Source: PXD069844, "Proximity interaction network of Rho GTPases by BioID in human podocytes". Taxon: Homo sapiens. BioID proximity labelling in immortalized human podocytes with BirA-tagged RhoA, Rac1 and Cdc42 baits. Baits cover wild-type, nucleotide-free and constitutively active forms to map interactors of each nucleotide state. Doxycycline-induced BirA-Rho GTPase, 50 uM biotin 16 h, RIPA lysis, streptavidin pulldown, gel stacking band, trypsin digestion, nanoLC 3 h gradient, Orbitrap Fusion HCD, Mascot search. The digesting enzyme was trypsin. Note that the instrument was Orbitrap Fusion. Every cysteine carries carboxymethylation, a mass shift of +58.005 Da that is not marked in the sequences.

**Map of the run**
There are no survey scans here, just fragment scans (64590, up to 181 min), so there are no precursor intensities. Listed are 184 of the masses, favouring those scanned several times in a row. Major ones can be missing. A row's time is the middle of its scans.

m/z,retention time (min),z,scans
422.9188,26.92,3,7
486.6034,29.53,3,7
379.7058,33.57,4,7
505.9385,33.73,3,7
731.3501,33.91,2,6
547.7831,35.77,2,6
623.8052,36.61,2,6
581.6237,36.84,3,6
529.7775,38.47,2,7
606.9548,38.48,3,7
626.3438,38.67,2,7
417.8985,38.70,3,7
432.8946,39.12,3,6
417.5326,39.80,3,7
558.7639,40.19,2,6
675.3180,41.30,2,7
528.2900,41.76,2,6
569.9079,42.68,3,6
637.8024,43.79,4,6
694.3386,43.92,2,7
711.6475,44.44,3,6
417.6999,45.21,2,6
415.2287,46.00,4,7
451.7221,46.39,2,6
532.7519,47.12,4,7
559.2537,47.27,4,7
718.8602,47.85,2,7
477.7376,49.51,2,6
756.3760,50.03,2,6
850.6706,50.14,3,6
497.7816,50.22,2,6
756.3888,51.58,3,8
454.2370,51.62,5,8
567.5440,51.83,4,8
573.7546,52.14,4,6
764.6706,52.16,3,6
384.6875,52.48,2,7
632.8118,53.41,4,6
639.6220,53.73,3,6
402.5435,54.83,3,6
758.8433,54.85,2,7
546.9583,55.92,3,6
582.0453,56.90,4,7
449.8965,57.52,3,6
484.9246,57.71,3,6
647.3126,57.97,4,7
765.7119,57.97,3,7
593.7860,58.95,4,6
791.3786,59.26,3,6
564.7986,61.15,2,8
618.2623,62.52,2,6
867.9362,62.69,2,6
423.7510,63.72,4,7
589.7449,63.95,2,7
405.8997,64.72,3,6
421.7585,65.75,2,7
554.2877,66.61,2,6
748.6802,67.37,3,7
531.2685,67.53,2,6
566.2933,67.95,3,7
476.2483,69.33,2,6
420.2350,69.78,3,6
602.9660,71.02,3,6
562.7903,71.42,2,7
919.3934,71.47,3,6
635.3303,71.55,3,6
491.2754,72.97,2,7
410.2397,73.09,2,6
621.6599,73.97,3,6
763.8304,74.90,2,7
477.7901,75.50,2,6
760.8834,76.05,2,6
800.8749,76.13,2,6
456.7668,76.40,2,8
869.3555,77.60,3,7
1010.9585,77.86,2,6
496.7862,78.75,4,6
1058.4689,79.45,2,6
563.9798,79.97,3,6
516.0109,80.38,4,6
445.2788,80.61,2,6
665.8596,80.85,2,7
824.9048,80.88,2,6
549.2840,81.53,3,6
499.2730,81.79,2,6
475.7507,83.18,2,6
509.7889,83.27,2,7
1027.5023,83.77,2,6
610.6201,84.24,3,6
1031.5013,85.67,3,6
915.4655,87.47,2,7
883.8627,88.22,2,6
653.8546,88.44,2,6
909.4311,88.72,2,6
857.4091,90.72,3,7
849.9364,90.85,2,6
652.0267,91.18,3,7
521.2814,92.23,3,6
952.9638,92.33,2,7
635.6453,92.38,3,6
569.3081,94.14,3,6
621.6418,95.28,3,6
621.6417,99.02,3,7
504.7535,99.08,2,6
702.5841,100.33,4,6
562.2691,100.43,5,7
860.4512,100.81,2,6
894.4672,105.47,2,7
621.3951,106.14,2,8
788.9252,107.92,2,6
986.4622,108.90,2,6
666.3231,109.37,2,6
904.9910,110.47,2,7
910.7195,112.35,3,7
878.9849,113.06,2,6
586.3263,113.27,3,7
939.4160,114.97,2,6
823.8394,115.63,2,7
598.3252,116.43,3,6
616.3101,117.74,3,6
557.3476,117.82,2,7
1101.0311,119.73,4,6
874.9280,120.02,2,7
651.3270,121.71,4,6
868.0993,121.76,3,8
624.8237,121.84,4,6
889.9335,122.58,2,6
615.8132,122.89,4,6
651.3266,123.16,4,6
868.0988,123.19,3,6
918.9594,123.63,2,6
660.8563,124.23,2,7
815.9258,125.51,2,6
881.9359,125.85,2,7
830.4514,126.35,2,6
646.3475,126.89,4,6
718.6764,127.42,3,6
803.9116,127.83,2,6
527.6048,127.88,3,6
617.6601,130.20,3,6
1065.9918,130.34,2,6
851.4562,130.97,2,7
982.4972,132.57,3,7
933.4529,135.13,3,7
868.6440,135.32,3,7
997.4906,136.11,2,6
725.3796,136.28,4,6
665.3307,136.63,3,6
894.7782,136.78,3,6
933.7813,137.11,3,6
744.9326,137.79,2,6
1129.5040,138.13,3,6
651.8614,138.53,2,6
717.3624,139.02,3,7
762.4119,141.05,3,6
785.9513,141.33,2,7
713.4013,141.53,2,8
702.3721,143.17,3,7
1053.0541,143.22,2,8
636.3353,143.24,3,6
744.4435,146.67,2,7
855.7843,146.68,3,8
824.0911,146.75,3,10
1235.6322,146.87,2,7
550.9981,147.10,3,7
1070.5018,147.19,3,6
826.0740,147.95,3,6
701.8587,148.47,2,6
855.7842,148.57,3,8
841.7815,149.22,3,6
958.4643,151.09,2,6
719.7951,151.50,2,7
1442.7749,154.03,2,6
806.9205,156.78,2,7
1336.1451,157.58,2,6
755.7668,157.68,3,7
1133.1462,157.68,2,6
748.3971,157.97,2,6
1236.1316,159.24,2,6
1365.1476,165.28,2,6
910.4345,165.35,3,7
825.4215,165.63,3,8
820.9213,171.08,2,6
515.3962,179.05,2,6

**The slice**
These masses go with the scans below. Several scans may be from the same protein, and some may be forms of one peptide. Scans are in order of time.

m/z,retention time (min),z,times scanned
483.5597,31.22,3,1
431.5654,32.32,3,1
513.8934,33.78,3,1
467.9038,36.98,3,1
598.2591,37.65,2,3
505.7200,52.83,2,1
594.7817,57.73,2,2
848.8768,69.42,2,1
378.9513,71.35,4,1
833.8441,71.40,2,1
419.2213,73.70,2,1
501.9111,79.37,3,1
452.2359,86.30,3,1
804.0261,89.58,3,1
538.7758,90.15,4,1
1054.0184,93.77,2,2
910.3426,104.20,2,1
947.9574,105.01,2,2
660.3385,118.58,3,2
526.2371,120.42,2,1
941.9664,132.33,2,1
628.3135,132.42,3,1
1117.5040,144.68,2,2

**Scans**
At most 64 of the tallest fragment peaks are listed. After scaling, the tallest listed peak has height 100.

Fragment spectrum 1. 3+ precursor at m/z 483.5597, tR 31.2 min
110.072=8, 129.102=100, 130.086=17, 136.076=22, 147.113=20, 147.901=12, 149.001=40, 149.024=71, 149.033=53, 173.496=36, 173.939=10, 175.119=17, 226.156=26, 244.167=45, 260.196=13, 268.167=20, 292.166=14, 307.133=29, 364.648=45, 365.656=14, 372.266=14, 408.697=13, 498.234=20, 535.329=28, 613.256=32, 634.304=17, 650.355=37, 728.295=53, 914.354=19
Assignments: 129.102 y1-H2O, 130.086 y1-NH3, 136.076 imm(Y), 147.113 y1, 226.156 y2-H2O, 244.167 y2, 268.167 y4(2+), 292.166 internal YK, 307.133 b5(2+), 364.648 b6(2+), 372.266 y3, 498.234 b4, 535.329 y4, 613.256 b5, 650.355 y5, 728.295 b6, 914.354 b8
Likeliest peptide: PRDEDDADYKPK - very high, 99%
From: DNA topoisomerase 1 (TOP1, P11387)

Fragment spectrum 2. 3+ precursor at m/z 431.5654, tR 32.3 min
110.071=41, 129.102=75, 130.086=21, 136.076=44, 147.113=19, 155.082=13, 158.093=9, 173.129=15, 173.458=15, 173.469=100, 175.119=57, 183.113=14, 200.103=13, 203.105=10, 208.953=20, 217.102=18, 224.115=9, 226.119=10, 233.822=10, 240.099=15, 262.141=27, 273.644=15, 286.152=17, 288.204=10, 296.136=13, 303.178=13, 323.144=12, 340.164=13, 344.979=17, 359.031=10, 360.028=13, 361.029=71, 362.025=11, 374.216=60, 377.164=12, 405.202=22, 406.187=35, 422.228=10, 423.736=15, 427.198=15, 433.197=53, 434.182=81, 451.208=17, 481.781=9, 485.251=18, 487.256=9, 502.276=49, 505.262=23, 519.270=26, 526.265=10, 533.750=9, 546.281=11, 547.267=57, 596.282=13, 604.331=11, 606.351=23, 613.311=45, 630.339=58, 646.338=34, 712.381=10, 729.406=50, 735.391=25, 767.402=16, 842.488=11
Assignments: 110.071 imm(H), 158.093 y1-NH3, 175.119 y1, 200.103 b2, 217.102 b4-H2O(2+), 273.644 b5-H2O(2+), 286.152 a3, 296.136 b3-H2O, 303.178 y2, 374.216 y3, 433.197 b4-H2O, 434.182 b4-NH3, 451.208 b4, 485.251 y4-NH3, 487.256 b9-NH3(2+), 502.276 y4, 546.281 b5-H2O, 547.267 b5-NH3, 613.311 y5-NH3, 630.339 y5, 646.338 b6-NH3, 712.381 y6-NH3, 729.406 y6, 842.488 y7
Likeliest peptide: QANHIVQQAQR - very high, 99%
From: Pleckstrin homology-like domain family B member 2 (PHLDB2, Q86SQ0)

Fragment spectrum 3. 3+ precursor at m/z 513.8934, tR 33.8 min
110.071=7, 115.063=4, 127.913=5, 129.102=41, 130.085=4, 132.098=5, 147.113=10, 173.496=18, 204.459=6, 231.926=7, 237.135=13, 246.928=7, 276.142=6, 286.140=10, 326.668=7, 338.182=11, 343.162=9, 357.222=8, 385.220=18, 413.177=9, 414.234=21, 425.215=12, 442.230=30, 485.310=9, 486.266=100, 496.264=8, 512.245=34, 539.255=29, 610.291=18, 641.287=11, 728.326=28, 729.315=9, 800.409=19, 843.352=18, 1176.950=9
Assignments: 110.071 imm(H), 237.135 b2, 338.182 b3, 413.177 y7-H2O(2+), 425.215 b4, 512.245 y4, 539.255 b5, 610.291 b6, 641.287 y5, 728.326 y6, 843.352 y7
Likeliest peptide: HVTSNASDSESSYR - very high, 99%
From: Disks large homolog 1 (DLG1, Q12959)

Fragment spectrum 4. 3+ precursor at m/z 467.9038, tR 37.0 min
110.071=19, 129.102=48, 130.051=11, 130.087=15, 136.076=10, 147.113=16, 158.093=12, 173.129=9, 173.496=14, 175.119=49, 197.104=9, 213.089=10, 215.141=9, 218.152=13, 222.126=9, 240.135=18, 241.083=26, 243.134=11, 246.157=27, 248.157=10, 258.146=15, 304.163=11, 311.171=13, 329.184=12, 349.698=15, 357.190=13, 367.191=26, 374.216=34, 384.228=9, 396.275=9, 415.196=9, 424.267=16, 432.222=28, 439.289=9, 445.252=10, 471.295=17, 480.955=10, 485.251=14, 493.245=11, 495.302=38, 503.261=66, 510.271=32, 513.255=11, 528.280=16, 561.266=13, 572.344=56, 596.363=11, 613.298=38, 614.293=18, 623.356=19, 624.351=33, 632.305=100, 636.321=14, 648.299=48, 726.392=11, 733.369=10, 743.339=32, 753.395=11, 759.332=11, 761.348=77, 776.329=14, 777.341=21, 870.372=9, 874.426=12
Assignments: 158.093 y1-NH3, 175.119 y1, 215.141 internal LE-CO, 240.135 b2-H2O, 243.134 internal LE, 246.157 y2, 258.146 b2, 357.190 y3-NH3, 374.216 y3, 384.228 internal QAAL, 485.251 y4-H2O, 503.261 y4, 510.271 b5-H2O, 528.280 b5, 614.293 b11(2+), 623.356 b6-H2O, 632.305 y5, 743.339 y6-H2O, 761.348 y6, 874.426 y7
Likeliest peptide: EKQAALEEEQAR - very high, 98%
From: Phosphatidylinositol-binding clathrin assembly protein (PICALM, Q13492)

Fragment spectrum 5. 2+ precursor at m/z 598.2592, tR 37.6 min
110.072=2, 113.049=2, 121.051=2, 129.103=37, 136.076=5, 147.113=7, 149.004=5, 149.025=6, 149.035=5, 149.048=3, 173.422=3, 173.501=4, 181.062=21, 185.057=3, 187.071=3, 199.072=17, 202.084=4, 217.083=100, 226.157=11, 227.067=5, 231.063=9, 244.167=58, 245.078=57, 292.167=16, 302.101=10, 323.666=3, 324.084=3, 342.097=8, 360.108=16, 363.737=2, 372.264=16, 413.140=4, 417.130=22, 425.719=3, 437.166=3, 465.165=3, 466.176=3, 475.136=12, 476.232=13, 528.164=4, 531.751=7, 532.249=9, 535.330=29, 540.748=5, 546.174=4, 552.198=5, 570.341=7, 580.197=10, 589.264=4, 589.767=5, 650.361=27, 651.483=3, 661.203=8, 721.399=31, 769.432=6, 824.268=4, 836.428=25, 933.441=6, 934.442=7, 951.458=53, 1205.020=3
Relative to scan 1, the neutral mass is about 253.15 Da lighter. Recurring here: that scan's y1, y2, y3, y4 and y5. Shifted by that mass: scan 1's b4 to 245.078 (b2 here), b5 to 360.108 (b3 here), b6 to 475.136 (b4 here), b8 to 661.203 (b6 here).
Assignments: 129.103 y1-H2O, 136.076 imm(Y), 147.113 y1, 217.083 a2, 226.157 y2-H2O, 227.067 b2-H2O, 231.063 internal DD, 244.167 y2, 245.078 b2, 292.167 internal YK, 302.101 internal DDA, 342.097 b3-H2O, 360.108 b3, 372.264 y3, 417.130 internal DDAD, 465.165 internal DADY, 475.136 b4, 476.232 y8(2+), 528.164 b5-H2O, 531.751 y9-H2O(2+), 532.249 y9-NH3(2+), 535.330 y4, 540.748 y9(2+), 546.174 b5, 589.264 precursor-H2O(2+), 589.767 precursor-H2O(2+) isotope, 650.361 y5, 661.203 b6, 721.399 y6, 824.268 b7, 836.428 y7, 933.441 y8-H2O, 934.442 y8-NH3, 951.458 y8
Likeliest peptide: DEDDADYKPK - very high, 99%
From: DNA topoisomerase 1 (TOP1, P11387)

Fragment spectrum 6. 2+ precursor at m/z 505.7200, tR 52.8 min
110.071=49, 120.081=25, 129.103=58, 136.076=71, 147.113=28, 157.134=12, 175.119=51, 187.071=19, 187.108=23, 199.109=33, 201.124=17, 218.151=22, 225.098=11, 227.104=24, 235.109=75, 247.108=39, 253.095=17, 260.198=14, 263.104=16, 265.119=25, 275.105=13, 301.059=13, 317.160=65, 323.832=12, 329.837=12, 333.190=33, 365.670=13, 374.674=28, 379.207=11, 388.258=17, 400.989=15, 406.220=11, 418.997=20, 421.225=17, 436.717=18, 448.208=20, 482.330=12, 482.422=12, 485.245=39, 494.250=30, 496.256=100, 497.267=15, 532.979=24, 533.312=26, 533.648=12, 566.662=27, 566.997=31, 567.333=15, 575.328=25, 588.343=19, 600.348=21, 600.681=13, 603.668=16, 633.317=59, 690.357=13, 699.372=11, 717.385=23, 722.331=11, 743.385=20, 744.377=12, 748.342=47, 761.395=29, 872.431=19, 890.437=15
Assignments: 110.071 imm(H), 120.081 imm(F), 136.076 imm(Y), 175.119 y1, 235.109 a2, 263.104 b2, 317.160 y5(2+), 333.190 y3, 365.670 y6-H2O(2+), 374.674 y6(2+), 448.208 y7(2+), 496.256 y4, 633.317 y5, 748.342 y6
Likeliest peptide: DFDHYTGR - very high, 99%
From: Pleckstrin homology-like domain family B member 2 (PHLDB2, Q86SQ0)

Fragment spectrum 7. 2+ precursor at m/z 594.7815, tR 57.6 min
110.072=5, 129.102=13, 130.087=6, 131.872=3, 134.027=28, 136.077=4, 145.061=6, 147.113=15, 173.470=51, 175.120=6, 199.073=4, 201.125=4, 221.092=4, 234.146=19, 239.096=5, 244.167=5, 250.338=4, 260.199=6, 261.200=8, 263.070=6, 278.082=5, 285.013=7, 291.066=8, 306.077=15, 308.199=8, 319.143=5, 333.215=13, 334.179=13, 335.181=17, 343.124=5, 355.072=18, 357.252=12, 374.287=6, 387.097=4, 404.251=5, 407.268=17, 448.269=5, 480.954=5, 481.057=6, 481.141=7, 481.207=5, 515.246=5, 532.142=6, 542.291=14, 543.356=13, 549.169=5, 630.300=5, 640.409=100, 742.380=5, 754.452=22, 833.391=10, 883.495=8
Assignments: 129.102 y1-H2O, 130.087 y1-NH3, 145.061 b2, 147.113 y1, 234.146 y2, 263.070 internal CE-CO, 278.082 a3, 291.066 internal CE, 306.077 b3, 308.199 internal PPI, 333.215 y3, 407.268 internal PPIV, 532.142 b5-NH3, 543.356 y5, 549.169 b5, 640.409 y6, 754.452 y7, 883.495 y8
Likeliest peptide: SGCENPPIVSK - very high, 99%
From: TOX high mobility group box family member 4 (TOX4, O94842)

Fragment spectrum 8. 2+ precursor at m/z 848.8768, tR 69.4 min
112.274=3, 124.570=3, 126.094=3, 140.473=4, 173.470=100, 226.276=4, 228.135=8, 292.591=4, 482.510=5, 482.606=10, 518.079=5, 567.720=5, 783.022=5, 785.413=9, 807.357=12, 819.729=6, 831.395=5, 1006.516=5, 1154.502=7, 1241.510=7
Assignments: 228.135 b2, 807.357 y9, 1241.510 y13
Likeliest peptide: NLEVSSCVGSGGSSEAR - low, 60%
From: 182 kDa tankyrase-1-binding protein (TNKS1BP1, Q9C0C2), if the peptide is right

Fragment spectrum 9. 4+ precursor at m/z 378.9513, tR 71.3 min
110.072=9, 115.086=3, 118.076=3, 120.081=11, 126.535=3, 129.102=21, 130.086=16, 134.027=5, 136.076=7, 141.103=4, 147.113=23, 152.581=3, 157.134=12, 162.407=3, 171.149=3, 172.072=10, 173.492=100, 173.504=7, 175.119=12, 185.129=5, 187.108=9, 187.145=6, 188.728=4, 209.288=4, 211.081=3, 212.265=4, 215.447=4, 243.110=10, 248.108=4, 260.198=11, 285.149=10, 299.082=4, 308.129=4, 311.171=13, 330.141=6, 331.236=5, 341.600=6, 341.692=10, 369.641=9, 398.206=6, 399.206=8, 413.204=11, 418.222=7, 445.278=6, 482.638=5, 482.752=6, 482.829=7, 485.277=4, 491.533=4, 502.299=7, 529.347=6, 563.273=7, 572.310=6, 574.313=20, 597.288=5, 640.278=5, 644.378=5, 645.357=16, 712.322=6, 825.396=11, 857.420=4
Assignments: 110.072 imm(H), 129.102 y1-H2O, 130.086 y1-NH3, 147.113 y1, 243.110 internal GNA, 260.198 y2, 330.141 internal SGNA, 331.236 y3, 413.204 b7(2+), 445.278 y4, 485.277 y5-NH3, 502.299 y5, 572.310 y6-NH3, 597.288 b5, 825.396 b7
Likeliest peptide: GKHCILDVSGNAIK - very high, 99%
From: Disks large homolog 1 (DLG1, Q12959) (or a close relative)

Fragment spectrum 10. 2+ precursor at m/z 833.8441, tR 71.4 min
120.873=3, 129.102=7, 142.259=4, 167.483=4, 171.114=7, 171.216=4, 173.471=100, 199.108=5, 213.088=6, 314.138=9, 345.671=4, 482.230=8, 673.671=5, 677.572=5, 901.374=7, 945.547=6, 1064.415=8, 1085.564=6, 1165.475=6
Assignments: 129.102 y1-H2O, 171.114 a2, 199.108 b2, 314.138 b3, 901.374 y7, 1064.415 y8, 1165.475 y9
Likeliest peptide: TPDTSTYCYETAEK - high, 90%
From: Microtubule-associated protein 1B (MAP1B, P46821)

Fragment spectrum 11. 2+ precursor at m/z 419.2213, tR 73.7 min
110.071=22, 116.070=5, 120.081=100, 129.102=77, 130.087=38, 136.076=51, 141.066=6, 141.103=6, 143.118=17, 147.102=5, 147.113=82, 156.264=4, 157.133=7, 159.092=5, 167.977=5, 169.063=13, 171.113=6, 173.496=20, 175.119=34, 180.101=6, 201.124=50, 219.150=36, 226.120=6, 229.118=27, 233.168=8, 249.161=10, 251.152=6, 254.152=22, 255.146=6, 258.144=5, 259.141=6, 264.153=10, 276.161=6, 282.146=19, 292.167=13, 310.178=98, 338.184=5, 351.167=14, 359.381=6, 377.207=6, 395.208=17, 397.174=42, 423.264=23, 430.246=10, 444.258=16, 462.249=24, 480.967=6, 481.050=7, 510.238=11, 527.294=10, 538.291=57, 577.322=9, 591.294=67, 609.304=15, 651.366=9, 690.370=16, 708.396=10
Assignments: 129.102 y1-H2O, 130.087 y1-NH3, 136.076 imm(Y), 147.113 y1, 169.063 b2-H2O, 282.146 b3-H2O, 292.167 y2-H2O, 310.178 y2, 397.174 b4-H2O, 423.264 y3, 538.291 y4, 651.366 y5, 708.396 y6
Likeliest peptide: EGLDIYK - very high, 98%
From: Phosphatidylinositol-binding clathrin assembly protein (PICALM, Q13492)

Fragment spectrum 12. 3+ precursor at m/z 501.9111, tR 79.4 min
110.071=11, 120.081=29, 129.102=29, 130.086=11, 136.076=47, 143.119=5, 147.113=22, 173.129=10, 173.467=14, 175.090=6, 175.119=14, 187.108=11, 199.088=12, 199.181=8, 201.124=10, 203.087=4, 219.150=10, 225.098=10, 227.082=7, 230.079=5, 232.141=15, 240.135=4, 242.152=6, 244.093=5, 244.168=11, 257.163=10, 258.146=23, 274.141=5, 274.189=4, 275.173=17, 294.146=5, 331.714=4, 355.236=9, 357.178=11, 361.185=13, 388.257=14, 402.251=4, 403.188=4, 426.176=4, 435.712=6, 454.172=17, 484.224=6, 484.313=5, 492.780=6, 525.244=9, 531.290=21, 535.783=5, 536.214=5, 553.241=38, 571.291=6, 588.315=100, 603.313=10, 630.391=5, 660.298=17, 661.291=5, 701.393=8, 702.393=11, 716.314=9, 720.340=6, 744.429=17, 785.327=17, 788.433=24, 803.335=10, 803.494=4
Assignments: 110.071 imm(H), 136.076 imm(Y), 173.129 internal SL-CO, 175.119 y1, 201.124 internal SL, 225.098 b2, 230.079 internal DN, 232.141 y2, 240.135 internal SLG-H2O, 258.146 internal SLG, 357.178 internal GGLE, 361.185 y3, 426.176 a4, 454.172 b4, 525.244 a5, 531.290 y5, 536.214 b5-NH3, 553.241 b5, 571.291 y6-NH3, 588.315 y6, 701.393 y7, 785.327 b7-H2O, 788.433 y8, 803.335 b7
Likeliest peptide: SHDNVYSLGGLEGR - very high, 99%
From: Pleckstrin homology-like domain family B member 2 (PHLDB2, Q86SQ0)

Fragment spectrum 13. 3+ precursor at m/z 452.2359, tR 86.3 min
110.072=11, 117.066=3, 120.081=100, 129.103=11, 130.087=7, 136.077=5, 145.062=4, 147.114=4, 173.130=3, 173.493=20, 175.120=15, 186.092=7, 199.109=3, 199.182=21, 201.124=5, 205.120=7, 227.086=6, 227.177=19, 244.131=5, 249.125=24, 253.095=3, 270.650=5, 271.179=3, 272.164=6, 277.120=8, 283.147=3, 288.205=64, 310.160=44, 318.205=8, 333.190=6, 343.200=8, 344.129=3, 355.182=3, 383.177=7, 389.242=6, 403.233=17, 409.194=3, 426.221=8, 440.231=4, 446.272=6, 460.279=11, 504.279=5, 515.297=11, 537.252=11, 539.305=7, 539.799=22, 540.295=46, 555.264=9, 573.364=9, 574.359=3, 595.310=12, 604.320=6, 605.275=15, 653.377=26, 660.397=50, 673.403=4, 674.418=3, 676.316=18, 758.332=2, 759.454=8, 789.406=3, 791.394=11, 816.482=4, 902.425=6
Assignments: 110.072 imm(H), 120.081 imm(F), 175.120 y1, 249.125 a2, 253.095 internal HD, 270.650 y4(2+), 271.179 y2-NH3, 277.120 b2, 288.205 y2, 403.233 y3, 426.221 internal AK[+226.0776], 504.279 y6(2+), 537.252 internal EAK[+226.0776]-H2O, 539.305 internal AK[+226.0776]I, 539.799 y7(2+), 540.295 y4, 555.264 internal EAK[+226.0776], 595.310 y8-H2O(2+), 604.320 y8(2+), 653.377 y5
Likeliest peptide: FEAK[+226.0776]IHDLR - high, 90%
From: Disks large homolog 1 (DLG1, Q12959) (or a close relative)

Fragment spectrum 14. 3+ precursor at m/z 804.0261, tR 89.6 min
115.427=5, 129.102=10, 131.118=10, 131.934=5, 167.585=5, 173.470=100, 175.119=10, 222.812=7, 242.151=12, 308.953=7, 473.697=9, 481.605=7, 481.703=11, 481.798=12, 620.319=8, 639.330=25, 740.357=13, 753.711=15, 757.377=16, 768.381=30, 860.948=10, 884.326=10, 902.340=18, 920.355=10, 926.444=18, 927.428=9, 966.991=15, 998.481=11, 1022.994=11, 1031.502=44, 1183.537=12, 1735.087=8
Assignments: 175.119 y1, 639.330 y5, 768.381 y6, 902.340 b9-H2O, 920.355 b9, 926.444 y8, 1183.537 y11
Likeliest peptide: TATCHSSSSPPIDAASAEPYGFR - high, 90%
From: Microtubule-associated protein 1B (MAP1B, P46821)

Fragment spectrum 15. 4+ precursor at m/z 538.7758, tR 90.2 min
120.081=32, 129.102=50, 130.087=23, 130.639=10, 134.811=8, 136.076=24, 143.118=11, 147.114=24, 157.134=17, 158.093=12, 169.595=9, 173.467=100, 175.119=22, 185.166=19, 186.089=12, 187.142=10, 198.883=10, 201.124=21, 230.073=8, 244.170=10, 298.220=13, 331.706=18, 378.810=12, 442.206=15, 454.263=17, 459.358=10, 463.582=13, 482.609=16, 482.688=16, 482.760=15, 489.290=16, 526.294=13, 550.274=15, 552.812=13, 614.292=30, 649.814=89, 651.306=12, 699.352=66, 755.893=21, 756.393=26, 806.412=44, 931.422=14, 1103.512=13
Assignments: 136.076 imm(Y), 158.093 a2, 175.119 y1, 186.089 b2, 442.206 b5, 614.292 y9(2+), 649.814 y10(2+), 699.352 y11(2+), 755.893 y12(2+), 756.393 y12(2+) isotope, 806.412 y13(2+)
Likeliest peptide: NAGQAVTIVAQYRPEEYSR - high, 90%
From: Disks large homolog 1 (DLG1, Q12959)

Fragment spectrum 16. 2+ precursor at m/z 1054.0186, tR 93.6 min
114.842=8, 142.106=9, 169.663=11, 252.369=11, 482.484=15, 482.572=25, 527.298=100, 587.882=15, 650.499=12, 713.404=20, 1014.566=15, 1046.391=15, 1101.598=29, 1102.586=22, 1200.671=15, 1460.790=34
Assignments: 527.298 y5, 713.404 y7, 1014.566 y10, 1101.598 y11, 1200.671 y12, 1460.790 y14
Likeliest peptide: TSASEGNPYVSSTLSVPASPR - high, 90%
From: Pleckstrin homology-like domain family B member 2 (PHLDB2, Q86SQ0)

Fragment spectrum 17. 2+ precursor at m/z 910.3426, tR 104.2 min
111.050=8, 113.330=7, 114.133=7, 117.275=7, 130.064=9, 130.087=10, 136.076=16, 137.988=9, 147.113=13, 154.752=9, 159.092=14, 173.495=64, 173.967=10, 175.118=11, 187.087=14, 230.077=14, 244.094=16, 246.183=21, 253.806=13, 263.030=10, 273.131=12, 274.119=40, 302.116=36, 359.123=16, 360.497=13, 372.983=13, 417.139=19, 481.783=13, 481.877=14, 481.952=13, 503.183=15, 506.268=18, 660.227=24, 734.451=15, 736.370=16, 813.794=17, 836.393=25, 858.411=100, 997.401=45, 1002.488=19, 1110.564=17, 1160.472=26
Assignments: 130.087 y1-NH3, 136.076 imm(Y), 147.113 y1, 159.092 imm(W), 246.183 y2, 274.119 a2, 302.116 b2, 359.123 internal DNE, 417.139 b3, 506.268 y4, 660.227 b5, 836.393 y7, 997.401 y8, 1160.472 y9
Likeliest peptide: DWDNEYCSNECVVK - very high, 99%
From: TOX high mobility group box family member 4 (TOX4, O94842)

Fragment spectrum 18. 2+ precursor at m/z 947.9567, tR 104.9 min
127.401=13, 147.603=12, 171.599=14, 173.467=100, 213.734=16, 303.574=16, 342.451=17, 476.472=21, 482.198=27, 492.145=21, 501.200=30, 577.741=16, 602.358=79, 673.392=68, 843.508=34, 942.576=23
Assignments: 492.145 b4, 602.358 y6, 673.392 y7, 843.508 y9, 942.576 y10
Likeliest peptide: [+42.0106]-SSNCTSTTAVAVAPLSASK - high, 90%
From: Phosphatidylinositol 5-phosphate 4-kinase type-2 beta (PIP4K2B, P78356)

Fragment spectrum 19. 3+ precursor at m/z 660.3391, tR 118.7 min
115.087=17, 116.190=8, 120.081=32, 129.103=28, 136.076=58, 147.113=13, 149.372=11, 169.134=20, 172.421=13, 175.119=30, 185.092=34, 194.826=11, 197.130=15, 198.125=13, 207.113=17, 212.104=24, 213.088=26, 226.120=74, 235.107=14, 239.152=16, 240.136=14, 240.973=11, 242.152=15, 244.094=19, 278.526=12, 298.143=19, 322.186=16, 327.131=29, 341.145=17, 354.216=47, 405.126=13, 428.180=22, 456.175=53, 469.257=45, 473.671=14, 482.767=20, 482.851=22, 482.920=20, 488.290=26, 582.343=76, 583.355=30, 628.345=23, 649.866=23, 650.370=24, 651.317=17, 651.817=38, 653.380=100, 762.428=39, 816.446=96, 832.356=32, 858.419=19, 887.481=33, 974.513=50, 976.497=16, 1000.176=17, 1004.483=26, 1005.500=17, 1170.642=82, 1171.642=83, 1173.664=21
Assignments: 120.081 imm(F), 136.076 imm(Y), 169.134 internal PV-CO, 175.119 y1, 185.092 a2, 197.130 internal PV, 198.125 internal PQ-CO, 207.113 internal AY-CO, 212.104 internal PN, 213.088 b2, 226.120 internal PQ, 235.107 internal AY, 244.094 internal NE, 322.186 y2, 327.131 b3, 341.145 internal PNE, 354.216 internal PQK, 428.180 a4, 456.175 b4, 469.257 y3, 582.343 y4, 649.866 y11(2+), 650.370 y11(2+) isotope, 653.380 y5, 762.428 y13(2+), 816.446 y6, 887.481 y7, 974.513 y8, 1005.500 b9, 1170.642 y10, 1171.642 y10 isotope
Likeliest peptide: DPNEPQKPVSAYALFFR - very high, 99%
From: TOX high mobility group box family member 4 (TOX4, O94842) (or a close relative)

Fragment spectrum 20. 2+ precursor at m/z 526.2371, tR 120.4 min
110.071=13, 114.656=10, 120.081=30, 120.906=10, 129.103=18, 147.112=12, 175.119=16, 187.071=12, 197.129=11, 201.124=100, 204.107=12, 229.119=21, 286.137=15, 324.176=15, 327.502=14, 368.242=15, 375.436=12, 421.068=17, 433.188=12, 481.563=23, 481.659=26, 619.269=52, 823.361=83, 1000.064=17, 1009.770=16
Assignments: 120.081 imm(F), 175.119 y1, 201.124 a2, 229.119 b2, 433.188 y3, 619.269 y4, 823.361 y6
Likeliest peptide: DIGFWCPR - very high, 99%
From: Frizzled-6 (FZD6, O60353)

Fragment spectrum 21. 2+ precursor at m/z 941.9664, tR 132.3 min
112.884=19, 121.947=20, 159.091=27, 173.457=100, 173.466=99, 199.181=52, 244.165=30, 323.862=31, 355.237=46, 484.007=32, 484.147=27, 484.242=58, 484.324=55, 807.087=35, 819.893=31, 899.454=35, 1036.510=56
Assignments: 199.181 a2, 244.165 y2, 355.237 b3, 819.893 y14-H2O(2+), 1036.510 y9
Likeliest peptide: LIQFCAIDELGTNYPK - low, 60%
From: SAP30-binding protein (SAP30BP, Q9UHR5), if the peptide is right

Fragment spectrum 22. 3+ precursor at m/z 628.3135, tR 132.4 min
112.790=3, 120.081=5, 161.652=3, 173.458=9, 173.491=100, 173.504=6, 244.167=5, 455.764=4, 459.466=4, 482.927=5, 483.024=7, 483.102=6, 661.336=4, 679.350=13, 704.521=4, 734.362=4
Assignments: 120.081 imm(F), 244.167 y2, 661.336 y6-H2O, 679.350 y6, 734.362 b6
Likeliest peptide: LIQFCAIDELGTNYPK - low, 60%
From: SAP30-binding protein (SAP30BP, Q9UHR5), if the peptide is right

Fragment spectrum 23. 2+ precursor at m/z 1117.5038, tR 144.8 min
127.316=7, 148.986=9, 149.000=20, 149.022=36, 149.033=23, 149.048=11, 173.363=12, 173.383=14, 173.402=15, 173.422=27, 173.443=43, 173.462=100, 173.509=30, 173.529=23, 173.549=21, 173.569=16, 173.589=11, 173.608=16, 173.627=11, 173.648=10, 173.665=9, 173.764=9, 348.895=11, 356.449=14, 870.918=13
Assignments: none made
Likeliest peptide: unidentified

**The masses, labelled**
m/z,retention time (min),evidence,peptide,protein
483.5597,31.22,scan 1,PRDEDDADYKPK,TOP1
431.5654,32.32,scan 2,QANHIVQQAQR,PHLDB2
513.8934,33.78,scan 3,HVTSNASDSESSYR,DLG1
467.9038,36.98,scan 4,EKQAALEEEQAR,PICALM
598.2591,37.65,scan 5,DEDDADYKPK,TOP1
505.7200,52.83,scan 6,DFDHYTGR,PHLDB2
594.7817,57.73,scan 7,SGCENPPIVSK,TOX4
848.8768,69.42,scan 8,NLEVSSCVGSGGSSEAR (uncertain),"TNKS1BP1, if the peptide is right"
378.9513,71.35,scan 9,GKHCILDVSGNAIK,DLG1 (or a close relative)
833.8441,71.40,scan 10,TPDTSTYCYETAEK,MAP1B
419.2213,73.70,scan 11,EGLDIYK,PICALM
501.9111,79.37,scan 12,SHDNVYSLGGLEGR,PHLDB2
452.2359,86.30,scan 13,FEAK[+226.0776]IHDLR,DLG1 (or a close relative)
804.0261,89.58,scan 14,TATCHSSSSPPIDAASAEPYGFR,MAP1B
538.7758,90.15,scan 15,NAGQAVTIVAQYRPEEYSR,DLG1
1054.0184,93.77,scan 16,TSASEGNPYVSSTLSVPASPR,PHLDB2
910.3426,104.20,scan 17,DWDNEYCSNECVVK,TOX4
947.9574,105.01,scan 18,[+42.0106]-SSNCTSTTAVAVAPLSASK,PIP4K2B
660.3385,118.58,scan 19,DPNEPQKPVSAYALFFR,TOX4 (or a close relative)
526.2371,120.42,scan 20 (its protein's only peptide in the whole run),DIGFWCPR,FZD6 (rests on one peptide)
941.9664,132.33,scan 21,LIQFCAIDELGTNYPK (uncertain),"SAP30BP, if the peptide is right"
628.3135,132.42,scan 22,LIQFCAIDELGTNYPK (uncertain),"SAP30BP, if the peptide is right"
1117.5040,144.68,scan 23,not assigned,-

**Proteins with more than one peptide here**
- Scans 1 and 5: 2 peptides of DNA topoisomerase 1 (TOP1, P11387). These scans cover residues 139-150 of its 765 residues.
- Scans 2, 6, 12 and 16: 4 peptides of Pleckstrin homology-like domain family B member 2 (PHLDB2, Q86SQ0). These scans cover residues 127-134, 157-170, 316-336 and 771-781 of its 1253 residues.
- Scans 3, 9, 13 and 15: 4 peptides of Disks large homolog 1 (DLG1, Q12959). These scans cover residues 534-561, 681-694 and 803-816 of its 904 residues. 2 of the peptides could also come from a close relative.
- Scans 4 and 11: 2 peptides of Phosphatidylinositol-binding clathrin assembly protein (PICALM, Q13492). These scans cover residues 232-238 and 323-334 of its 652 residues.
- Scans 7, 17 and 19: 3 peptides of TOX high mobility group box family member 4 (TOX4, O94842). These scans cover residues 219-235 and 575-599 of its 621 residues. 1 of the peptides could also come from a close relative.
- Scans 10 and 14: 2 peptides of Microtubule-associated protein 1B (MAP1B, P46821). These scans cover residues 1811-1833 and 2034-2047 of its 2468 residues.